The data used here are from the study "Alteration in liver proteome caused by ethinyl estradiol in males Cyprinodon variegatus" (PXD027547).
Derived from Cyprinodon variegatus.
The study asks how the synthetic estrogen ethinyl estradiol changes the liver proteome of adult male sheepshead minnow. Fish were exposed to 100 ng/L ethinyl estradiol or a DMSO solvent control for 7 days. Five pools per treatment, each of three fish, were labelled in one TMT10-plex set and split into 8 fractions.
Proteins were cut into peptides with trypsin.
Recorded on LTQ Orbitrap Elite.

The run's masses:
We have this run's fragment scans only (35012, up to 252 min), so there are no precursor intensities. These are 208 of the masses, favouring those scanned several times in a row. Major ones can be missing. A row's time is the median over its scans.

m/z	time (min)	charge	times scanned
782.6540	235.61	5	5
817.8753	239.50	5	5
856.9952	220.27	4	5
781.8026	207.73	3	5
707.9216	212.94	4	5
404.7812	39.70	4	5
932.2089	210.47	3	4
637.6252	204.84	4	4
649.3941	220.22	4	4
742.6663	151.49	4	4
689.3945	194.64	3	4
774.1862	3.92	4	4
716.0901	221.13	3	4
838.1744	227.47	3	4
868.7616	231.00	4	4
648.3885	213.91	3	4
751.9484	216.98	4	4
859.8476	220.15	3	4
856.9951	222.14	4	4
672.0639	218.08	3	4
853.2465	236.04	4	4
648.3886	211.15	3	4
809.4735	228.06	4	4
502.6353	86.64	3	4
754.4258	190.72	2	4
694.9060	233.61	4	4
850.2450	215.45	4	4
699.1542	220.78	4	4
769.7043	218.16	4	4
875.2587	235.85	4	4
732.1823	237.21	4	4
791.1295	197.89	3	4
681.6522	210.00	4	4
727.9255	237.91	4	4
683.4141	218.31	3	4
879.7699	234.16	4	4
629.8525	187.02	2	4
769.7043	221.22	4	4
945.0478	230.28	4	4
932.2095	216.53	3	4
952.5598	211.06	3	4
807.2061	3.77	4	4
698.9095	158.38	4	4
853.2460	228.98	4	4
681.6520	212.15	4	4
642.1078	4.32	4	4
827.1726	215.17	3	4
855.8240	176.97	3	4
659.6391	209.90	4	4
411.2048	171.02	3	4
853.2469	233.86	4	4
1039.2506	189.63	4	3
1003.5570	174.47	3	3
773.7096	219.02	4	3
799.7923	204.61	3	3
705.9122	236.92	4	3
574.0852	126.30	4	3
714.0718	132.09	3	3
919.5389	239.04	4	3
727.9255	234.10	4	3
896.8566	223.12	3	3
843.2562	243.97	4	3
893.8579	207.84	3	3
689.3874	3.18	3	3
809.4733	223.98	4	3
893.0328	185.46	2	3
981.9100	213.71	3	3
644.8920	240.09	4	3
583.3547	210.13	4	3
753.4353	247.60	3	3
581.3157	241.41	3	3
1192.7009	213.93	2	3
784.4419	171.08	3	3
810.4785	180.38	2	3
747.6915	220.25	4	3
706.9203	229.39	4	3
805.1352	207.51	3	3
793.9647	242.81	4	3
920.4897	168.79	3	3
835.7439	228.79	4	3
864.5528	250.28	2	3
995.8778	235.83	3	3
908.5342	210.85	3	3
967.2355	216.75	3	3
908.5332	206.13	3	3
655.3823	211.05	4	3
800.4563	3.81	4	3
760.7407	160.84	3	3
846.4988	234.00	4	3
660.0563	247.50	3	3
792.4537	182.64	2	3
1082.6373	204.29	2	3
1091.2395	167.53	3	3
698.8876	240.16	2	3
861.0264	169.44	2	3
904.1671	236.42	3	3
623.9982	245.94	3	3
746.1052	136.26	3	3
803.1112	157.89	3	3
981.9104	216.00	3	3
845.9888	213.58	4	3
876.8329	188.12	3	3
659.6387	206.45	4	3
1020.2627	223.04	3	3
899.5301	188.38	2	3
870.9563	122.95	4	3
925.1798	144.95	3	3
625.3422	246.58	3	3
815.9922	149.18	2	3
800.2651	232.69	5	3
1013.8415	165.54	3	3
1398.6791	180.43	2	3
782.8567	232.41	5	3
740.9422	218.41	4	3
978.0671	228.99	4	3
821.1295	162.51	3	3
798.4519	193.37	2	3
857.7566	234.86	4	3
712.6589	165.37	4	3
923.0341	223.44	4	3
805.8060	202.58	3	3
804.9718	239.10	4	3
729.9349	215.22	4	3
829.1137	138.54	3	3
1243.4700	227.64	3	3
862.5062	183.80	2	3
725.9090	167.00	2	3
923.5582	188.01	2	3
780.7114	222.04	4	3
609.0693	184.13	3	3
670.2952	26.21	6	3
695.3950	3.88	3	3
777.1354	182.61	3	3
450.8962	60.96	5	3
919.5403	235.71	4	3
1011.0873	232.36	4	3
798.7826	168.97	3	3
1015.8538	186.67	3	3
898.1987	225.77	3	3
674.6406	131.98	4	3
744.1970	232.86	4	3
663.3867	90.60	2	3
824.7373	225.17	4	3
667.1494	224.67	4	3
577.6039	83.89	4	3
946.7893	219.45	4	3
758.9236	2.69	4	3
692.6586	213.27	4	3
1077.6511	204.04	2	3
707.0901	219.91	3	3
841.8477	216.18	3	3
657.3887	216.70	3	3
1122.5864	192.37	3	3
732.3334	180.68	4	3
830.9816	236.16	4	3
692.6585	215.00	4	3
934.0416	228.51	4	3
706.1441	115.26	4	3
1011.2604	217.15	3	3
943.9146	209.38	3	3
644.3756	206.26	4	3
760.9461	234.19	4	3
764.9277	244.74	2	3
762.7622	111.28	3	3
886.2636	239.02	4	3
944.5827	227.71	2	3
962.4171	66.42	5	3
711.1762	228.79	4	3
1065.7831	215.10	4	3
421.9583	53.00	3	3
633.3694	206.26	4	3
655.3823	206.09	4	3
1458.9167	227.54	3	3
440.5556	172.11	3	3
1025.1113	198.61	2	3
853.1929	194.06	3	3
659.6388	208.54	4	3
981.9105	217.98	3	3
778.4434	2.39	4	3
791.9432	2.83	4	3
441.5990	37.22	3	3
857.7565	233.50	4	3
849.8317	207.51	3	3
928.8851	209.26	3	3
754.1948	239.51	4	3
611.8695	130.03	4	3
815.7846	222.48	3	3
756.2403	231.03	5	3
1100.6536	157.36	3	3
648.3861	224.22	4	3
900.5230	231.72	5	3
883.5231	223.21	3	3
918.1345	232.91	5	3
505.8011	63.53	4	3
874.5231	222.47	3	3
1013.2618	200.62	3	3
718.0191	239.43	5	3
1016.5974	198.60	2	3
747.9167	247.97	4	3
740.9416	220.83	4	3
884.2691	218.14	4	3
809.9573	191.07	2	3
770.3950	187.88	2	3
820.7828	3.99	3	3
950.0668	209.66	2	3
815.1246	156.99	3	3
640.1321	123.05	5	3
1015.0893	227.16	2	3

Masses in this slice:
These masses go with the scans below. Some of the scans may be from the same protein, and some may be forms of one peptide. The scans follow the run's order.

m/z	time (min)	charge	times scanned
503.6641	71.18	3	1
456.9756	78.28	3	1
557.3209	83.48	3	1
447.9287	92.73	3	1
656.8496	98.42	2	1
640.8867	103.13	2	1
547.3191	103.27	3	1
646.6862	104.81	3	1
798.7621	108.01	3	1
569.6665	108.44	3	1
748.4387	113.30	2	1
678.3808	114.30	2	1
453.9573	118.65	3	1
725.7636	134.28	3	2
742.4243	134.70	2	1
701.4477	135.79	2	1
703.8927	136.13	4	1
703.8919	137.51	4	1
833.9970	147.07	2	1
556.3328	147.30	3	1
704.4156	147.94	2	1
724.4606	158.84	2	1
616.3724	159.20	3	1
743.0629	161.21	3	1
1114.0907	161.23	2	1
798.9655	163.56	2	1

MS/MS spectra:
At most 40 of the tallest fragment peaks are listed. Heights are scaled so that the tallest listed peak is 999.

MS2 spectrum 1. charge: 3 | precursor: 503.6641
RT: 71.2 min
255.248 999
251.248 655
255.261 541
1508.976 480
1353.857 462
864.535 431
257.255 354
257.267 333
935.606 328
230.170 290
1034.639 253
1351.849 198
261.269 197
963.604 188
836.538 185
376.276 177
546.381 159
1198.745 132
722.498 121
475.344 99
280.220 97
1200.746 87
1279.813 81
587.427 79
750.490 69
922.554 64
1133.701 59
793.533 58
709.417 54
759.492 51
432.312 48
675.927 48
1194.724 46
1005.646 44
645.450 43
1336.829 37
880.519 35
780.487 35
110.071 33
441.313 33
First choice: [+229.1629]-K[+229.1629]YNVAVK[+229.1629], confident, 99%
Peak labels: cleaved tag 230.170 | y1 376.276 | y2 475.344 | y3 546.381 | b1 587.427 | y4 645.450 | a2 722.498 | b2 750.490 | y5 759.492 | a3 836.538 | b3 864.535 | y6 922.554 | a4 935.606 | b4 963.604 | b5 1034.639 | b6 1133.701 | prec 1508.976

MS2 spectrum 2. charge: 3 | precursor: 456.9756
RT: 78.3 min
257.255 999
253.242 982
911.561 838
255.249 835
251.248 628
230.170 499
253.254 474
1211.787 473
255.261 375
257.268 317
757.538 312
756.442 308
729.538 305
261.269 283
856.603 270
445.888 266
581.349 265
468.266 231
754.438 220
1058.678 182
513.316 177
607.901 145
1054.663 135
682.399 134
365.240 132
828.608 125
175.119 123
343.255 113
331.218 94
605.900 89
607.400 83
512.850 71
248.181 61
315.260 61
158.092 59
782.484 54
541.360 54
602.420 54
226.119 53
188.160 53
First choice: [+229.1629]-K[+229.1629]GLVPAGIR, probable, 90%
Peak labels: y1-NH3 158.092 | y1 175.119 | cleaved tag 230.170 | b6^2 512.850 | y5 513.316 | b7^2 541.360 | a3 729.538 | b3 757.538 | y8 782.484 | a4 828.608 | b4 856.603

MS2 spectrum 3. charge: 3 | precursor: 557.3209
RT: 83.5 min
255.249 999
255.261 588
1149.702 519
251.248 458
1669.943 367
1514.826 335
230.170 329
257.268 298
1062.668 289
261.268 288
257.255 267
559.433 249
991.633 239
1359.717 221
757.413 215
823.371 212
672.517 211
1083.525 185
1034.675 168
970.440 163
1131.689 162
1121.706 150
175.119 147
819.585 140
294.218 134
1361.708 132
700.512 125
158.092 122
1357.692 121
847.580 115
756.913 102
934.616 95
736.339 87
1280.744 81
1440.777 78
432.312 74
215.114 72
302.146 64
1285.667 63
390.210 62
First choice: [+229.1629]-K[+229.1629]LFSGASMASGR, confident, 99%
Peak labels: y1-NH3 158.092 | y1 175.119 | y2-NH3 215.114 | cleaved tag 230.170 | b1^2 294.218 | y3-NH3 302.146 | y4 390.210 | a1 559.433 | a2 672.517 | b2 700.512 | y8 736.339 | a3 819.585 | y9 823.371 | b3 847.580 | b4 934.616 | y10 970.440 | b5 991.633 | a6 1034.675 | b6 1062.668 | y11 1083.525 | a7 1121.706 | b7-H2O 1131.689 | b7 1149.702 | b8 1280.744 | prec 1669.943

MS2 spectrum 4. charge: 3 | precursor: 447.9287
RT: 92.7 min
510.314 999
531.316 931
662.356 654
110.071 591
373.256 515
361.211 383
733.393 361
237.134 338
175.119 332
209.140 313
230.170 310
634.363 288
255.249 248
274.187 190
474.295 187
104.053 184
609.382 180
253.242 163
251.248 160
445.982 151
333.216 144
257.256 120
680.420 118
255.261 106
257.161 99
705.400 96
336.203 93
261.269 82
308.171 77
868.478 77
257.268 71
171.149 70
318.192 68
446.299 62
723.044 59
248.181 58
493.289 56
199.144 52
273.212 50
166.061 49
First choice: [+229.1629]-MIGMAVHVVR, confident, 99%
Peak labels: imm(M) 104.053 | imm(H) 110.071 | internal VV-CO 171.149 | y1 175.119 | internal VV 199.144 | internal VH-CO 209.140 | cleaved tag 230.170 | internal VH 237.134 | y2-NH3 257.161 | y2 274.187 | internal AVH 308.171 | a1 333.216 | internal VHV 336.203 | b1 361.211 | y3 373.256 | a2 446.299 | b2 474.295 | y4-NH3 493.289 | y4 510.314 | b3 531.316 | y5 609.382 | a4 634.363 | b4 662.356 | y6 680.420 | a5 705.400 | b5 733.393 | y8 868.478

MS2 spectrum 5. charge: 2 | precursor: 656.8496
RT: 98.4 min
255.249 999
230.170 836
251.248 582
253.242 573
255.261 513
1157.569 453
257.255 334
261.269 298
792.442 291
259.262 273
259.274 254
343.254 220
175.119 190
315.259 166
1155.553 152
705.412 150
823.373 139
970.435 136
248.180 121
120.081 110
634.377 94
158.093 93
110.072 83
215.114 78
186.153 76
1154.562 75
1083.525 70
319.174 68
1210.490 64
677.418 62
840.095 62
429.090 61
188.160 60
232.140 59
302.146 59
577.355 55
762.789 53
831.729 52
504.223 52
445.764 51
Against scan 3, this peptide measures about 357.26 Da lighter. Recurring here: that scan's y1, y9 and y10. Shifted by that mass: scan 3's b2 to 343.254 (b1 here), b4 to 577.355 (b3 here), b5 to 634.377 (b4 here), b6 to 705.412 (b5 here), b7 to 792.442 (b6 here).
First choice: [+229.1629]-LFSGASMASGR, confident, 99%
Peak labels: imm(F) 120.081 | y1-NH3 158.093 | y1 175.119 | y2-NH3 215.114 | cleaved tag 230.170 | y2 232.140 | y3-NH3 302.146 | a1 315.259 | y3 319.174 | b1 343.254 | y5-NH3 504.223 | b3 577.355 | b4 634.377 | a5 677.418 | b5 705.412 | b6 792.442 | y9 823.373 | y10 970.435

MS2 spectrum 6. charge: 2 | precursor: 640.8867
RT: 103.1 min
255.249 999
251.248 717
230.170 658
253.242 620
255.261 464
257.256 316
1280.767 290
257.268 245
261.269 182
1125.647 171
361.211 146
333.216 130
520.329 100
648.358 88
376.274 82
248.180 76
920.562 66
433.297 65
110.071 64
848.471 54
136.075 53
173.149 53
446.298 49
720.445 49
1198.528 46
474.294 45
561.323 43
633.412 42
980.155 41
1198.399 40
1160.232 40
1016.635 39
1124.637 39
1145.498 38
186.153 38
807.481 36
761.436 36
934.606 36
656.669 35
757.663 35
First choice: [+229.1629]-MLSSLSGK[+229.1629], confident, 99%
Peak labels: cleaved tag 230.170 | a1 333.216 | b1 361.211 | y1 376.274 | y2 433.297 | a2 446.298 | b2 474.294 | y3 520.329 | b3 561.323 | y4 633.412 | b4 648.358 | y5 720.445 | b5 761.436 | y6 807.481 | b6 848.471 | y7 920.562 | prec 1280.767

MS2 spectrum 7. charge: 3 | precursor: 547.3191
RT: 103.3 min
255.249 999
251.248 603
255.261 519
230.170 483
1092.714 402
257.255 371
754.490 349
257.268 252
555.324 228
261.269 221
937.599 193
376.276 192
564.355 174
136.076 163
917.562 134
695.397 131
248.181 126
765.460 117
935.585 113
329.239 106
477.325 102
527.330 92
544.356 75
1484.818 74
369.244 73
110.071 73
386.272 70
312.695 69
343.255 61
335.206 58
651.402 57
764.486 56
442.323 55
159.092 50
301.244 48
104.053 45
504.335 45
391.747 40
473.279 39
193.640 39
First choice: [+229.1629]-RWPLYMSTK[+229.1629], confident, 99%
Peak labels: imm(M) 104.053 | imm(Y) 136.076 | imm(W) 159.092 | b1^2 193.640 | cleaved tag 230.170 | b3^2 335.206 | y1 376.276 | b1 386.272 | b4^2 391.747 | b5^2 473.279 | y2 477.325 | a2 544.356 | b2-NH3 555.324 | y3 564.355 | y4 695.397 | b4-NH3 765.460

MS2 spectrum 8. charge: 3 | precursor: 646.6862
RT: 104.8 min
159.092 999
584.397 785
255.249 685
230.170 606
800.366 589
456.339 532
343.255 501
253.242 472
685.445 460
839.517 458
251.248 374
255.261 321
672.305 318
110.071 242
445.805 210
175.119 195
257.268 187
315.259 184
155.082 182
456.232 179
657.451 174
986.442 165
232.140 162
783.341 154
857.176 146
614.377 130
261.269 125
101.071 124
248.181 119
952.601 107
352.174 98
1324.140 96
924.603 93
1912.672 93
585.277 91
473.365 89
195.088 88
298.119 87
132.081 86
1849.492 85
First choice: [+229.1629]-IIQTPGLWQSESHGR, confident, 99%
Peak labels: imm(Q) 101.071 | imm(H) 110.071 | internal PG 155.082 | imm(W) 159.092 | y1 175.119 | internal HG 195.088 | cleaved tag 230.170 | y2 232.140 | a1 315.259 | b1 343.255 | y3-NH3 352.174 | y4 456.232 | b2 456.339 | b3 584.397 | y5 585.277 | a4 657.451 | y6 672.305 | b4 685.445 | y7-NH3 783.341 | y7 800.366 | b6 839.517 | a7 924.603 | b7 952.601 | y8 986.442

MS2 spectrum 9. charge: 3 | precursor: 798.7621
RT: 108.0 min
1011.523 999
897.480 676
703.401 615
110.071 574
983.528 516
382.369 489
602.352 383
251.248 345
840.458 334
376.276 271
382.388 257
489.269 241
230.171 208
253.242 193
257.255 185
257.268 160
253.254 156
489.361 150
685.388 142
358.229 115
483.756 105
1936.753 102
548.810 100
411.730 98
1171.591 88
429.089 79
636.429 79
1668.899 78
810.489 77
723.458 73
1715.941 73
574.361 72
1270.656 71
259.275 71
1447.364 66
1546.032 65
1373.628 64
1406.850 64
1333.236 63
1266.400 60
First choice: [+229.1629]-GAMLTHGNIVSNC[+57.0215]SSFIK[+229.1629], confident, 99%
Peak labels: imm(H) 110.071 | cleaved tag 230.171 | b2 358.229 | y1 376.276 | b6-H2O^2 411.730 | b3 489.269 | y2 489.361 | a4 574.361 | b4 602.352 | y3 636.429 | b5-H2O 685.388 | b5 703.401 | y4 723.458 | y5 810.489 | b6 840.458 | b7 897.480 | a8 983.528 | b8 1011.523 | y8 1171.591 | y9 1270.656

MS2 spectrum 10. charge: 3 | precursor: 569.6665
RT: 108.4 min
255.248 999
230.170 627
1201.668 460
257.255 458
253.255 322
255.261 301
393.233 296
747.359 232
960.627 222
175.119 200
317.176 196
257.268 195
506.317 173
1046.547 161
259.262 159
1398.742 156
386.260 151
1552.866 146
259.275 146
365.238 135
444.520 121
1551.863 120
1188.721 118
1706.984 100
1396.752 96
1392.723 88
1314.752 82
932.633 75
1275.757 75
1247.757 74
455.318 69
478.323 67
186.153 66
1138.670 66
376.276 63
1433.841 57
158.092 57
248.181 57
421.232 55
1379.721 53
First choice: [+229.1629]-YIPK[+229.1629]PMSWAR, confident, 99%
Peak labels: y1-NH3 158.092 | y1 175.119 | cleaved tag 230.170 | a1 365.238 | b1 393.233 | a2 478.323 | b2 506.317 | y6 747.359 | a4 932.633 | b4 960.627 | b6 1188.721 | y8 1201.668 | a7 1247.757 | b7 1275.757 | y9 1314.752 | prec 1706.984

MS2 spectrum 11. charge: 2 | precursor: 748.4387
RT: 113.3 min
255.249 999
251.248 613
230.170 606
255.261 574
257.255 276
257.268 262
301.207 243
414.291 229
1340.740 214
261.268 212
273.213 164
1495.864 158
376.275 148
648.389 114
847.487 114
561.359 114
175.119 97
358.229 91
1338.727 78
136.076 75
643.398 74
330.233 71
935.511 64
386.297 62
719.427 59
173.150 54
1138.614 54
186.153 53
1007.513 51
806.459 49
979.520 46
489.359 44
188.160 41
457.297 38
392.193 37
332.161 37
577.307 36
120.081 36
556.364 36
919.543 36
First choice: [+229.1629]-ALFSAQC[+57.0215]IK[+229.1629], confident, 99%
Peak labels: imm(F) 120.081 | cleaved tag 230.170 | a1 273.213 | b1 301.207 | y1 376.275 | a2 386.297 | b2 414.291 | y2 489.359 | b3 561.359 | b4 648.389 | b5 719.427 | b6 847.487 | y6 935.511 | a7 979.520 | b7 1007.513 | prec 1495.864

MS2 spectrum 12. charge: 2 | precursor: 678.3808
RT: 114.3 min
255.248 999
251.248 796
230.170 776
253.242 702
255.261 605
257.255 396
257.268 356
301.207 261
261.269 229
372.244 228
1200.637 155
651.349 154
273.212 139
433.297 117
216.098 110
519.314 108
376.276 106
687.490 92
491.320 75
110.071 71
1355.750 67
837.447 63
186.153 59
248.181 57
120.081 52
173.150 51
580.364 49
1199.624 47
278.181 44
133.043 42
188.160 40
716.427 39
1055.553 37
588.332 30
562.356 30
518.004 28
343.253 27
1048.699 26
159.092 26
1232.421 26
First choice: [+229.1629]-AAFC[+57.0215]PFGK[+229.1629], probable, 90%
Peak labels: imm(F) 120.081 | imm(C(cam)) 133.043 | cleaved tag 230.170 | a1 273.212 | b1 301.207 | b2 372.244 | y1 376.276 | y2 433.297 | a3 491.320 | b3 519.314 | y3-H2O 562.356 | y3 580.364 | y5 837.447 | y7 1055.553 | prec 1355.750

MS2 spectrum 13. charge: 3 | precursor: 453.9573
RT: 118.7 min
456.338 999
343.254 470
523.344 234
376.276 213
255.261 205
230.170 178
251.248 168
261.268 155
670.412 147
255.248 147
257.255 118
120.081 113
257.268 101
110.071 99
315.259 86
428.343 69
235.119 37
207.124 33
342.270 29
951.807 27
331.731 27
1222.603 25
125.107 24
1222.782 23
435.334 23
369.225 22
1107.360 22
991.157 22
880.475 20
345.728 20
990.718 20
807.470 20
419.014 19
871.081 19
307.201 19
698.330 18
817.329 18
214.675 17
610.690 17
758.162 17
First choice: [+229.1629]-IIPHFFK[+229.1629], confident, 99%
Peak labels: imm(H) 110.071 | imm(F) 120.081 | internal PH-CO 207.124 | cleaved tag 230.170 | internal PH 235.119 | a1 315.259 | b1 343.254 | b4^2 345.728 | y1 376.276 | a2 428.343 | b2 456.338 | y2 523.344 | y3 670.412 | y4 807.470

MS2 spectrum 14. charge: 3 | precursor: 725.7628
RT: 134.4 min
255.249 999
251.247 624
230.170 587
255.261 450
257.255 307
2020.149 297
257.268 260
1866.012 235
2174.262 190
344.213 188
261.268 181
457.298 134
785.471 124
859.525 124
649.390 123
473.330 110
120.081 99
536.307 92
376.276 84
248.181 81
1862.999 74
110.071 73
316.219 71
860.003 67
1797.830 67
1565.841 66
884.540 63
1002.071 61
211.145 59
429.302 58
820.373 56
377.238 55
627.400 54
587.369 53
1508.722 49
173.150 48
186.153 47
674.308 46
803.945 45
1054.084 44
First choice: [+229.1629]-NILGGTVFREPILC[+57.0215]K[+229.1629], confident, 99%
Peak labels: imm(F) 120.081 | cleaved tag 230.170 | a1 316.219 | b1 344.213 | y1 376.276 | a2 429.302 | b2 457.298 | y2 536.307 | b4 627.400 | y3 649.390 | b6 785.471 | y5 859.525 | y13^2 860.003 | b7 884.540

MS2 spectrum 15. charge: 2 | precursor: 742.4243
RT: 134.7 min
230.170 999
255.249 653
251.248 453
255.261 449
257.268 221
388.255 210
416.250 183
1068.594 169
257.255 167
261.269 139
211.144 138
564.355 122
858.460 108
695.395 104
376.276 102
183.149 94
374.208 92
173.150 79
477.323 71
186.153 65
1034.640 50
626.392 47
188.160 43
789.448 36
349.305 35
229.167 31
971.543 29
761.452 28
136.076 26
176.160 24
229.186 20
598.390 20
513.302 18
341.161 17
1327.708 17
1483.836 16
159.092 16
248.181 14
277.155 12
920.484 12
Against scan 7, this peptide measures about 156.10 Da lighter. Recurring here: scan 7's y1, y2, y3 and y4.
First choice: [+229.1629]-WPLYMSTK[+229.1629], confident, 99%
Peak labels: imm(Y) 136.076 | imm(W) 159.092 | cleaved tag 230.170 | internal PLY 374.208 | y1 376.276 | a1 388.255 | b1 416.250 | y2 477.323 | b2 513.302 | y3 564.355 | a3 598.390 | b3 626.392 | y4 695.395 | a4 761.452 | b4 789.448 | y5 858.460 | b5 920.484 | y6 971.543 | y7 1068.594 | prec 1483.836

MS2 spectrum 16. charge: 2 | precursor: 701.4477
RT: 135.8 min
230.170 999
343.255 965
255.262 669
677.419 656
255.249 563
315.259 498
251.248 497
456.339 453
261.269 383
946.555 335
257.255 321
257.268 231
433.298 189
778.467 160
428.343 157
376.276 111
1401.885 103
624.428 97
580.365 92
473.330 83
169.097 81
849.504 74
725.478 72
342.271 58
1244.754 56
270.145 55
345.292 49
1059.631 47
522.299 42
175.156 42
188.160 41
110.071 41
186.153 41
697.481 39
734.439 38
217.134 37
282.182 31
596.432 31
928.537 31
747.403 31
First choice: [+229.1629]-LLPATPFGK[+229.1629], confident, 99%
Peak labels: internal PA 169.097 | cleaved tag 230.170 | internal PAT 270.145 | internal LPA 282.182 | a1 315.259 | b1 343.255 | y1 376.276 | a2 428.343 | y2 433.298 | b2 456.339 | y3 580.365 | a4 596.432 | b4 624.428 | y4 677.419 | a5 697.481 | b5 725.478 | y5 778.467 | y6 849.504 | y7 946.555 | y8 1059.631 | prec 1401.885

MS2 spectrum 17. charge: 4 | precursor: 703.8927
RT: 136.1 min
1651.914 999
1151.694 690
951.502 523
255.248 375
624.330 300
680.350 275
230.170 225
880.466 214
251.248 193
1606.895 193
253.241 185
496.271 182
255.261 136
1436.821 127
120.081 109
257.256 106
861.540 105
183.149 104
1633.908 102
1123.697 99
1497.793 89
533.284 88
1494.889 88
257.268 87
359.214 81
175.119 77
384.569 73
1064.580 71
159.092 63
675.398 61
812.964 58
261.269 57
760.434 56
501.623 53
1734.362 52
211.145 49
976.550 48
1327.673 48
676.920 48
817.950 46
First choice: [+229.1629]-EHQIGK[+229.1629]PTSTNPIASIFAWTR, confident, 99%
Peak labels: imm(F) 120.081 | imm(W) 159.092 | y1 175.119 | internal PI-CO 183.149 | internal PI 211.145 | cleaved tag 230.170 | b1 359.214 | b6^3 384.569 | b2 496.271 | y4 533.284 | b3 624.330 | b8^2 675.398 | y5 680.350 | b10-H2O^2 760.434 | b11-NH3^2 817.950 | y7 880.466 | y8 951.502 | y9 1064.580 | a6 1123.697 | b6 1151.694 | b9 1436.821 | b11-H2O 1633.908 | b11 1651.914

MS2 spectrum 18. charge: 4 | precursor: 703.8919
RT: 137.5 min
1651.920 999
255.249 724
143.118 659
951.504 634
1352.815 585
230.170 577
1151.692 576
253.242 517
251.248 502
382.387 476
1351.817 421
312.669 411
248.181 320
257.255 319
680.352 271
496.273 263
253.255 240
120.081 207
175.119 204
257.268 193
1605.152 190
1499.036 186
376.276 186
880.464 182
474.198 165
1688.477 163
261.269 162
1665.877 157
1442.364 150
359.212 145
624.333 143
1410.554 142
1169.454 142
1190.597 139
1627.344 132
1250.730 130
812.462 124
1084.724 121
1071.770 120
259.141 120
The same precursor as scan 17. The peaks in common include that scan's b2, b3, b6, b11, y1, y5, y7 and y8.
First choice: [+229.1629]-EHQIGK[+229.1629]PTSTNPIASIFAWTR, probable, 90%
Peak labels: imm(F) 120.081 | y1 175.119 | cleaved tag 230.170 | y2-NH3 259.141 | b3^2 312.669 | b1 359.212 | b2 496.273 | b3 624.333 | y5 680.352 | y7 880.464 | y8 951.504 | b6 1151.692 | b11 1651.920

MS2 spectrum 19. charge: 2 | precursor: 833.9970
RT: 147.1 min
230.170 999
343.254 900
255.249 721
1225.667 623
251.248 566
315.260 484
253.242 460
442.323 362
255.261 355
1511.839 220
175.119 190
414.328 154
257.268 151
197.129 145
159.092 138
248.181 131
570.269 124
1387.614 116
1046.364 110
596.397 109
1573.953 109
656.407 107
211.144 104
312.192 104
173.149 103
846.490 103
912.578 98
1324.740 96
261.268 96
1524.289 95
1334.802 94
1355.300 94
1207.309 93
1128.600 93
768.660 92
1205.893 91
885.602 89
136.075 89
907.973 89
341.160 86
First choice: [+229.1629]-LVPGWTQPITIGR, confident, 99%
Peak labels: imm(W) 159.092 | y1 175.119 | cleaved tag 230.170 | internal PIT 312.192 | a1 315.260 | internal PGW 341.160 | b1 343.254 | a2 414.328 | b2 442.323 | internal PGWTQ 570.269 | b4 596.397 | y6 656.407 | y11 1225.667 | y12 1324.740

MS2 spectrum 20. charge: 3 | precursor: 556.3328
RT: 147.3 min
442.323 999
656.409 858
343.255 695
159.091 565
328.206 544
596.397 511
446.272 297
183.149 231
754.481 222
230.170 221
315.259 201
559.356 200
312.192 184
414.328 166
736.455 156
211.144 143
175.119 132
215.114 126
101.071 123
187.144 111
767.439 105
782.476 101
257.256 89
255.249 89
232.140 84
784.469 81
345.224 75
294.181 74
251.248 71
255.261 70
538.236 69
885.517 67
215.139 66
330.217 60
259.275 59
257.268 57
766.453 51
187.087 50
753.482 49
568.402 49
The same neutral mass as scan 19, in a different charge state and at about the same time. The peaks in common include that scan's b1, b2, b4, y1 and y6.
First choice: [+229.1629]-LVPGWTQPITIGR, confident, 99%
Peak labels: imm(Q) 101.071 | imm(W) 159.091 | y1 175.119 | internal PI-CO 183.149 | internal IT-CO 187.144 | internal PI 211.144 | y2-NH3 215.114 | internal IT 215.139 | cleaved tag 230.170 | y2 232.140 | internal PIT-H2O 294.181 | internal PIT 312.192 | a1 315.259 | b1 343.255 | y3 345.224 | a2 414.328 | b2 442.323 | y4 446.272 | y5 559.356 | a4 568.402 | b4 596.397 | y6 656.409 | a5 754.481 | y7-H2O 766.453 | y7-NH3 767.439 | b5 782.476 | y7 784.469 | y8 885.517

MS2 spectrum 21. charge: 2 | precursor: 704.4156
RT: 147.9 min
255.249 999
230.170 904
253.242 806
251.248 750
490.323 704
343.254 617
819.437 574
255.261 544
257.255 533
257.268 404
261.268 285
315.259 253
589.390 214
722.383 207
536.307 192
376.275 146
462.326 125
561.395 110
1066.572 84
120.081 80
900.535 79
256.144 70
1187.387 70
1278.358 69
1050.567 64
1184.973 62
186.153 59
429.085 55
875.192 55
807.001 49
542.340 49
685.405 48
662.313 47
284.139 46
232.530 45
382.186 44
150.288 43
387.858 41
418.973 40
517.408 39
First choice: [+229.1629]-LFVPWC[+57.0215]K[+229.1629], probable, 90%
Peak labels: imm(F) 120.081 | cleaved tag 230.170 | a1 315.259 | b1 343.254 | y1 376.275 | a2 462.326 | b2 490.323 | y2 536.307 | a3 561.395 | b3 589.390 | y3 722.383 | y4 819.437

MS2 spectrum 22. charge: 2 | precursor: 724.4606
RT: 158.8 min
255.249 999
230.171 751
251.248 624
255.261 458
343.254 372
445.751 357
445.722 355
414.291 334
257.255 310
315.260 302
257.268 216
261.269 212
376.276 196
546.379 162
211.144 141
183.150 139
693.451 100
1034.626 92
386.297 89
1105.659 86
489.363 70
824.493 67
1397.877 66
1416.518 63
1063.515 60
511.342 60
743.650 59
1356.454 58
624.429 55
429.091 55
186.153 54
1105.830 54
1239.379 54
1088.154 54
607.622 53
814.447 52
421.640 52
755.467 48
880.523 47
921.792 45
First choice: [+229.1629]-LAPIMFGLK[+229.1629], confident, 99%
Peak labels: cleaved tag 230.171 | a1 315.260 | b1 343.254 | y1 376.276 | a2 386.297 | b2 414.291 | y2 489.363 | b3 511.342 | y3 546.379 | b4 624.429 | y4 693.451 | b5 755.467 | y5 824.493 | y7 1034.626 | y8 1105.659

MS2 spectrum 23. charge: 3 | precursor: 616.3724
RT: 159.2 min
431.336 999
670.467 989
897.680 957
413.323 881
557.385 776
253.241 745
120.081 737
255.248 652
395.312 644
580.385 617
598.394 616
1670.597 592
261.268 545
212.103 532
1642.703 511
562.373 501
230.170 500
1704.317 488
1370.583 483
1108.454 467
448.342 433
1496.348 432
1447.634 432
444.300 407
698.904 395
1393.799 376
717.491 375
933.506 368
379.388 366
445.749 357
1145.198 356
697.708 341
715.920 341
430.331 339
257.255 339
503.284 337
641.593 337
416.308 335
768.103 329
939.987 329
First choice: [+229.1629]-TLILFPNIDAGSK[+229.1629], probable, 90%
Peak labels: imm(F) 120.081 | cleaved tag 230.170 | a2 416.308 | b2 444.300 | b3 557.385 | b4 670.467 | y7 933.506

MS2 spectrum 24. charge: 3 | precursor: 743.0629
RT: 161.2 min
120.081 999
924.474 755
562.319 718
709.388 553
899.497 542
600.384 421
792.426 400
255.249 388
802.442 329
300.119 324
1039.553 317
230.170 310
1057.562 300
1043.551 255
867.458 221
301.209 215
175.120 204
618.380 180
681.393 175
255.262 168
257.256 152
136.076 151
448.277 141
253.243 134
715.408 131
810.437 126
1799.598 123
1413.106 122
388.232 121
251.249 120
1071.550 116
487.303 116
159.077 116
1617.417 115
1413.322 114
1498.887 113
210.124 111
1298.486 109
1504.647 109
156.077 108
First choice: [+229.1629]-AFGGFTGGFVGTPSDLVNVR, confident, 99%
Peak labels: imm(F) 120.081 | internal TG 159.077 | y1 175.120 | cleaved tag 230.170 | internal PSD 300.119 | b1 301.209 | y3 388.232 | b2 448.277 | y4 487.303 | b4 562.319 | y5 600.384 | a5 681.393 | b5 709.388 | y6 715.408 | b6-H2O 792.426 | y7 802.442 | b6 810.437 | b7 867.458 | y8 899.497 | b8 924.474 | y10-H2O 1039.553 | a9 1043.551 | y10 1057.562 | b9 1071.550

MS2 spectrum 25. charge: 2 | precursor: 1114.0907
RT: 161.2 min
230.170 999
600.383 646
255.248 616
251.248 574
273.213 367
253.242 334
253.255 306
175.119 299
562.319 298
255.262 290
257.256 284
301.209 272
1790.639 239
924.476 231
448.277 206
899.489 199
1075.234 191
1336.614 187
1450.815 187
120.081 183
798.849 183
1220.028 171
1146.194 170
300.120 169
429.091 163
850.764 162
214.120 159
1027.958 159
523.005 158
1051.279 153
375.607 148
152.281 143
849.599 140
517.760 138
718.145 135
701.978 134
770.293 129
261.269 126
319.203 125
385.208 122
Same neutral mass as scan 24, at another charge and at about the same time. Recurring here: that scan's b1, b2, b4, b8, y1, y5 and y8.
First choice: [+229.1629]-AFGGFTGGFVGTPSDLVNVR, probable, 90%
Peak labels: imm(F) 120.081 | y1 175.119 | cleaved tag 230.170 | a1 273.213 | internal PSD 300.120 | b1 301.209 | b2 448.277 | b4 562.319 | y5 600.383 | y8 899.489 | b8 924.476

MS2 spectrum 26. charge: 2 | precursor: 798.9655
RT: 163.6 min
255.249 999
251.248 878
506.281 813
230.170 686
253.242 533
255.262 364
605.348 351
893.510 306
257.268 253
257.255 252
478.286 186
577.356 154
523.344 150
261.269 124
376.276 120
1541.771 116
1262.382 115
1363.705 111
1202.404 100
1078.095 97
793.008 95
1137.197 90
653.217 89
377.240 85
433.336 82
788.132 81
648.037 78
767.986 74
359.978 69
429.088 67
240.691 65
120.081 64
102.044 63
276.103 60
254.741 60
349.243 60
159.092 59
First choice: [+229.1629]-FEVVPSWFK[+229.1629], confident, 99%
Peak labels: imm(F) 120.081 | imm(W) 159.092 | cleaved tag 230.170 | a1 349.243 | y1 376.276 | b1 377.240 | a2 478.286 | b2 506.281 | y2 523.344 | a3 577.356 | b3 605.348 | y5 893.510

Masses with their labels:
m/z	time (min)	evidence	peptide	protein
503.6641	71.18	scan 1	[+229.1629]-K[+229.1629]YNVAVK[+229.1629]	Isocitrate dehydrogenase [NADP] (A0A3Q2DA04)
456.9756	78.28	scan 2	[+229.1629]-K[+229.1629]GLVPAGIR	Mitochondrial dicarboxylate carrier (A0A3Q2D7N2)
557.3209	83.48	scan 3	[+229.1629]-K[+229.1629]LFSGASMASGR	Mitochondrial dicarboxylate carrier (A0A3Q2D7N2)
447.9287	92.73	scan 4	[+229.1629]-MIGMAVHVVR	Mitochondrial dicarboxylate carrier (A0A3Q2D7N2)
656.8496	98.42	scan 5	[+229.1629]-LFSGASMASGR	Mitochondrial dicarboxylate carrier (A0A3Q2D7N2)
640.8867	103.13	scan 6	[+229.1629]-MLSSLSGK[+229.1629]	Acetylserotonin O-methyltransferase-like (A0A3Q2G6K0)
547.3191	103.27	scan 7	[+229.1629]-RWPLYMSTK[+229.1629]	Isocitrate dehydrogenase [NADP] (A0A3Q2DA04)
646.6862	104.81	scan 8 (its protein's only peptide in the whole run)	[+229.1629]-IIQTPGLWQSESHGR	small monomeric GTPase (A0A3Q2D3F4) (rests on one peptide)
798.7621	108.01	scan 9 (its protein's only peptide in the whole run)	[+229.1629]-GAMLTHGNIVSNC[+57.0215]SSFIK[+229.1629]	long-chain-fatty-acid--CoA ligase (A0A3Q2DGX9) (rests on one peptide)
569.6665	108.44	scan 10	[+229.1629]-YIPK[+229.1629]PMSWAR	Ladderlectin-like (A0A3Q2D576)
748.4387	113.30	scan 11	[+229.1629]-ALFSAQC[+57.0215]IK[+229.1629]	Bifunctional UDP-N-acetylglucosamine 2-epimerase/N-acetylmannosamine kinase (A0A3Q2GPI8)
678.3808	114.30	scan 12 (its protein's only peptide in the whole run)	[+229.1629]-AAFC[+57.0215]PFGK[+229.1629]	TIA1 cytotoxic granule-associated RNA binding protein-like 1 (A0A3Q2FJ44) (rests on one peptide)
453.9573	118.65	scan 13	[+229.1629]-IIPHFFK[+229.1629]	Glutathione S-transferase omega (A0A3Q2DA87)
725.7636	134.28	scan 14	[+229.1629]-NILGGTVFREPILC[+57.0215]K[+229.1629]	Isocitrate dehydrogenase [NADP] (A0A3Q2DA04)
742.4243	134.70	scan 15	[+229.1629]-WPLYMSTK[+229.1629]	Isocitrate dehydrogenase [NADP] (A0A3Q2DA04)
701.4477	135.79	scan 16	[+229.1629]-LLPATPFGK[+229.1629]	Glutathione S-transferase omega (A0A3Q2DA87)
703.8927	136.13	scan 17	[+229.1629]-EHQIGK[+229.1629]PTSTNPIASIFAWTR	Isocitrate dehydrogenase [NADP] (A0A3Q2DA04)
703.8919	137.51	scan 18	[+229.1629]-EHQIGK[+229.1629]PTSTNPIASIFAWTR	Isocitrate dehydrogenase [NADP] (A0A3Q2DA04)
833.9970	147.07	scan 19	[+229.1629]-LVPGWTQPITIGR	Isocitrate dehydrogenase [NADP] (A0A3Q2DA04)
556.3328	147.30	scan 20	[+229.1629]-LVPGWTQPITIGR	Isocitrate dehydrogenase [NADP] (A0A3Q2DA04)
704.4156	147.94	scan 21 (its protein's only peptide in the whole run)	[+229.1629]-LFVPWC[+57.0215]K[+229.1629]	Coenzyme Q10A (A0A3Q2CR43) (rests on one peptide)
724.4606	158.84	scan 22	[+229.1629]-LAPIMFGLK[+229.1629]	Bifunctional UDP-N-acetylglucosamine 2-epimerase/N-acetylmannosamine kinase (A0A3Q2GPI8)
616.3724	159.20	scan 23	[+229.1629]-TLILFPNIDAGSK[+229.1629]	Bifunctional UDP-N-acetylglucosamine 2-epimerase/N-acetylmannosamine kinase (A0A3Q2GPI8)
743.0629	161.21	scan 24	[+229.1629]-AFGGFTGGFVGTPSDLVNVR	Mitochondrial dicarboxylate carrier (A0A3Q2D7N2)
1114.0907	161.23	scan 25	[+229.1629]-AFGGFTGGFVGTPSDLVNVR	Mitochondrial dicarboxylate carrier (A0A3Q2D7N2)
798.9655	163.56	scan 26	[+229.1629]-FEVVPSWFK[+229.1629]	Acetylserotonin O-methyltransferase-like (A0A3Q2G6K0)

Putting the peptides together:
- Scans 1, 7, 14, 15, 17, 18, 19 and 20: 6 peptides of Isocitrate dehydrogenase [NADP] (A0A3Q2DA04). These scans cover residues 108-114, 143-157, 162-174, 245-253 and 359-379 of its 453 residues.
- Scans 2, 3, 4, 5, 24 and 25: 5 peptides of Mitochondrial dicarboxylate carrier (A0A3Q2D7N2). These scans cover residues 43-52, 106-125, 158-169 and 253-261 of its 286 residues.
- Scans 6 and 26: 2 peptides of Acetylserotonin O-methyltransferase-like (A0A3Q2G6K0). These scans cover residues 35-43 and 110-117 of its 642 residues.
- Scans 11, 22 and 23: 3 peptides of Bifunctional UDP-N-acetylglucosamine 2-epimerase/N-acetylmannosamine kinase (A0A3Q2GPI8). These scans cover residues 58-66, 281-293 and 721-729 of its 756 residues.
- Scans 13 and 16: 2 peptides of Glutathione S-transferase omega (A0A3Q2DA87). These scans cover residues 100-108 and 121-127 of its 239 residues.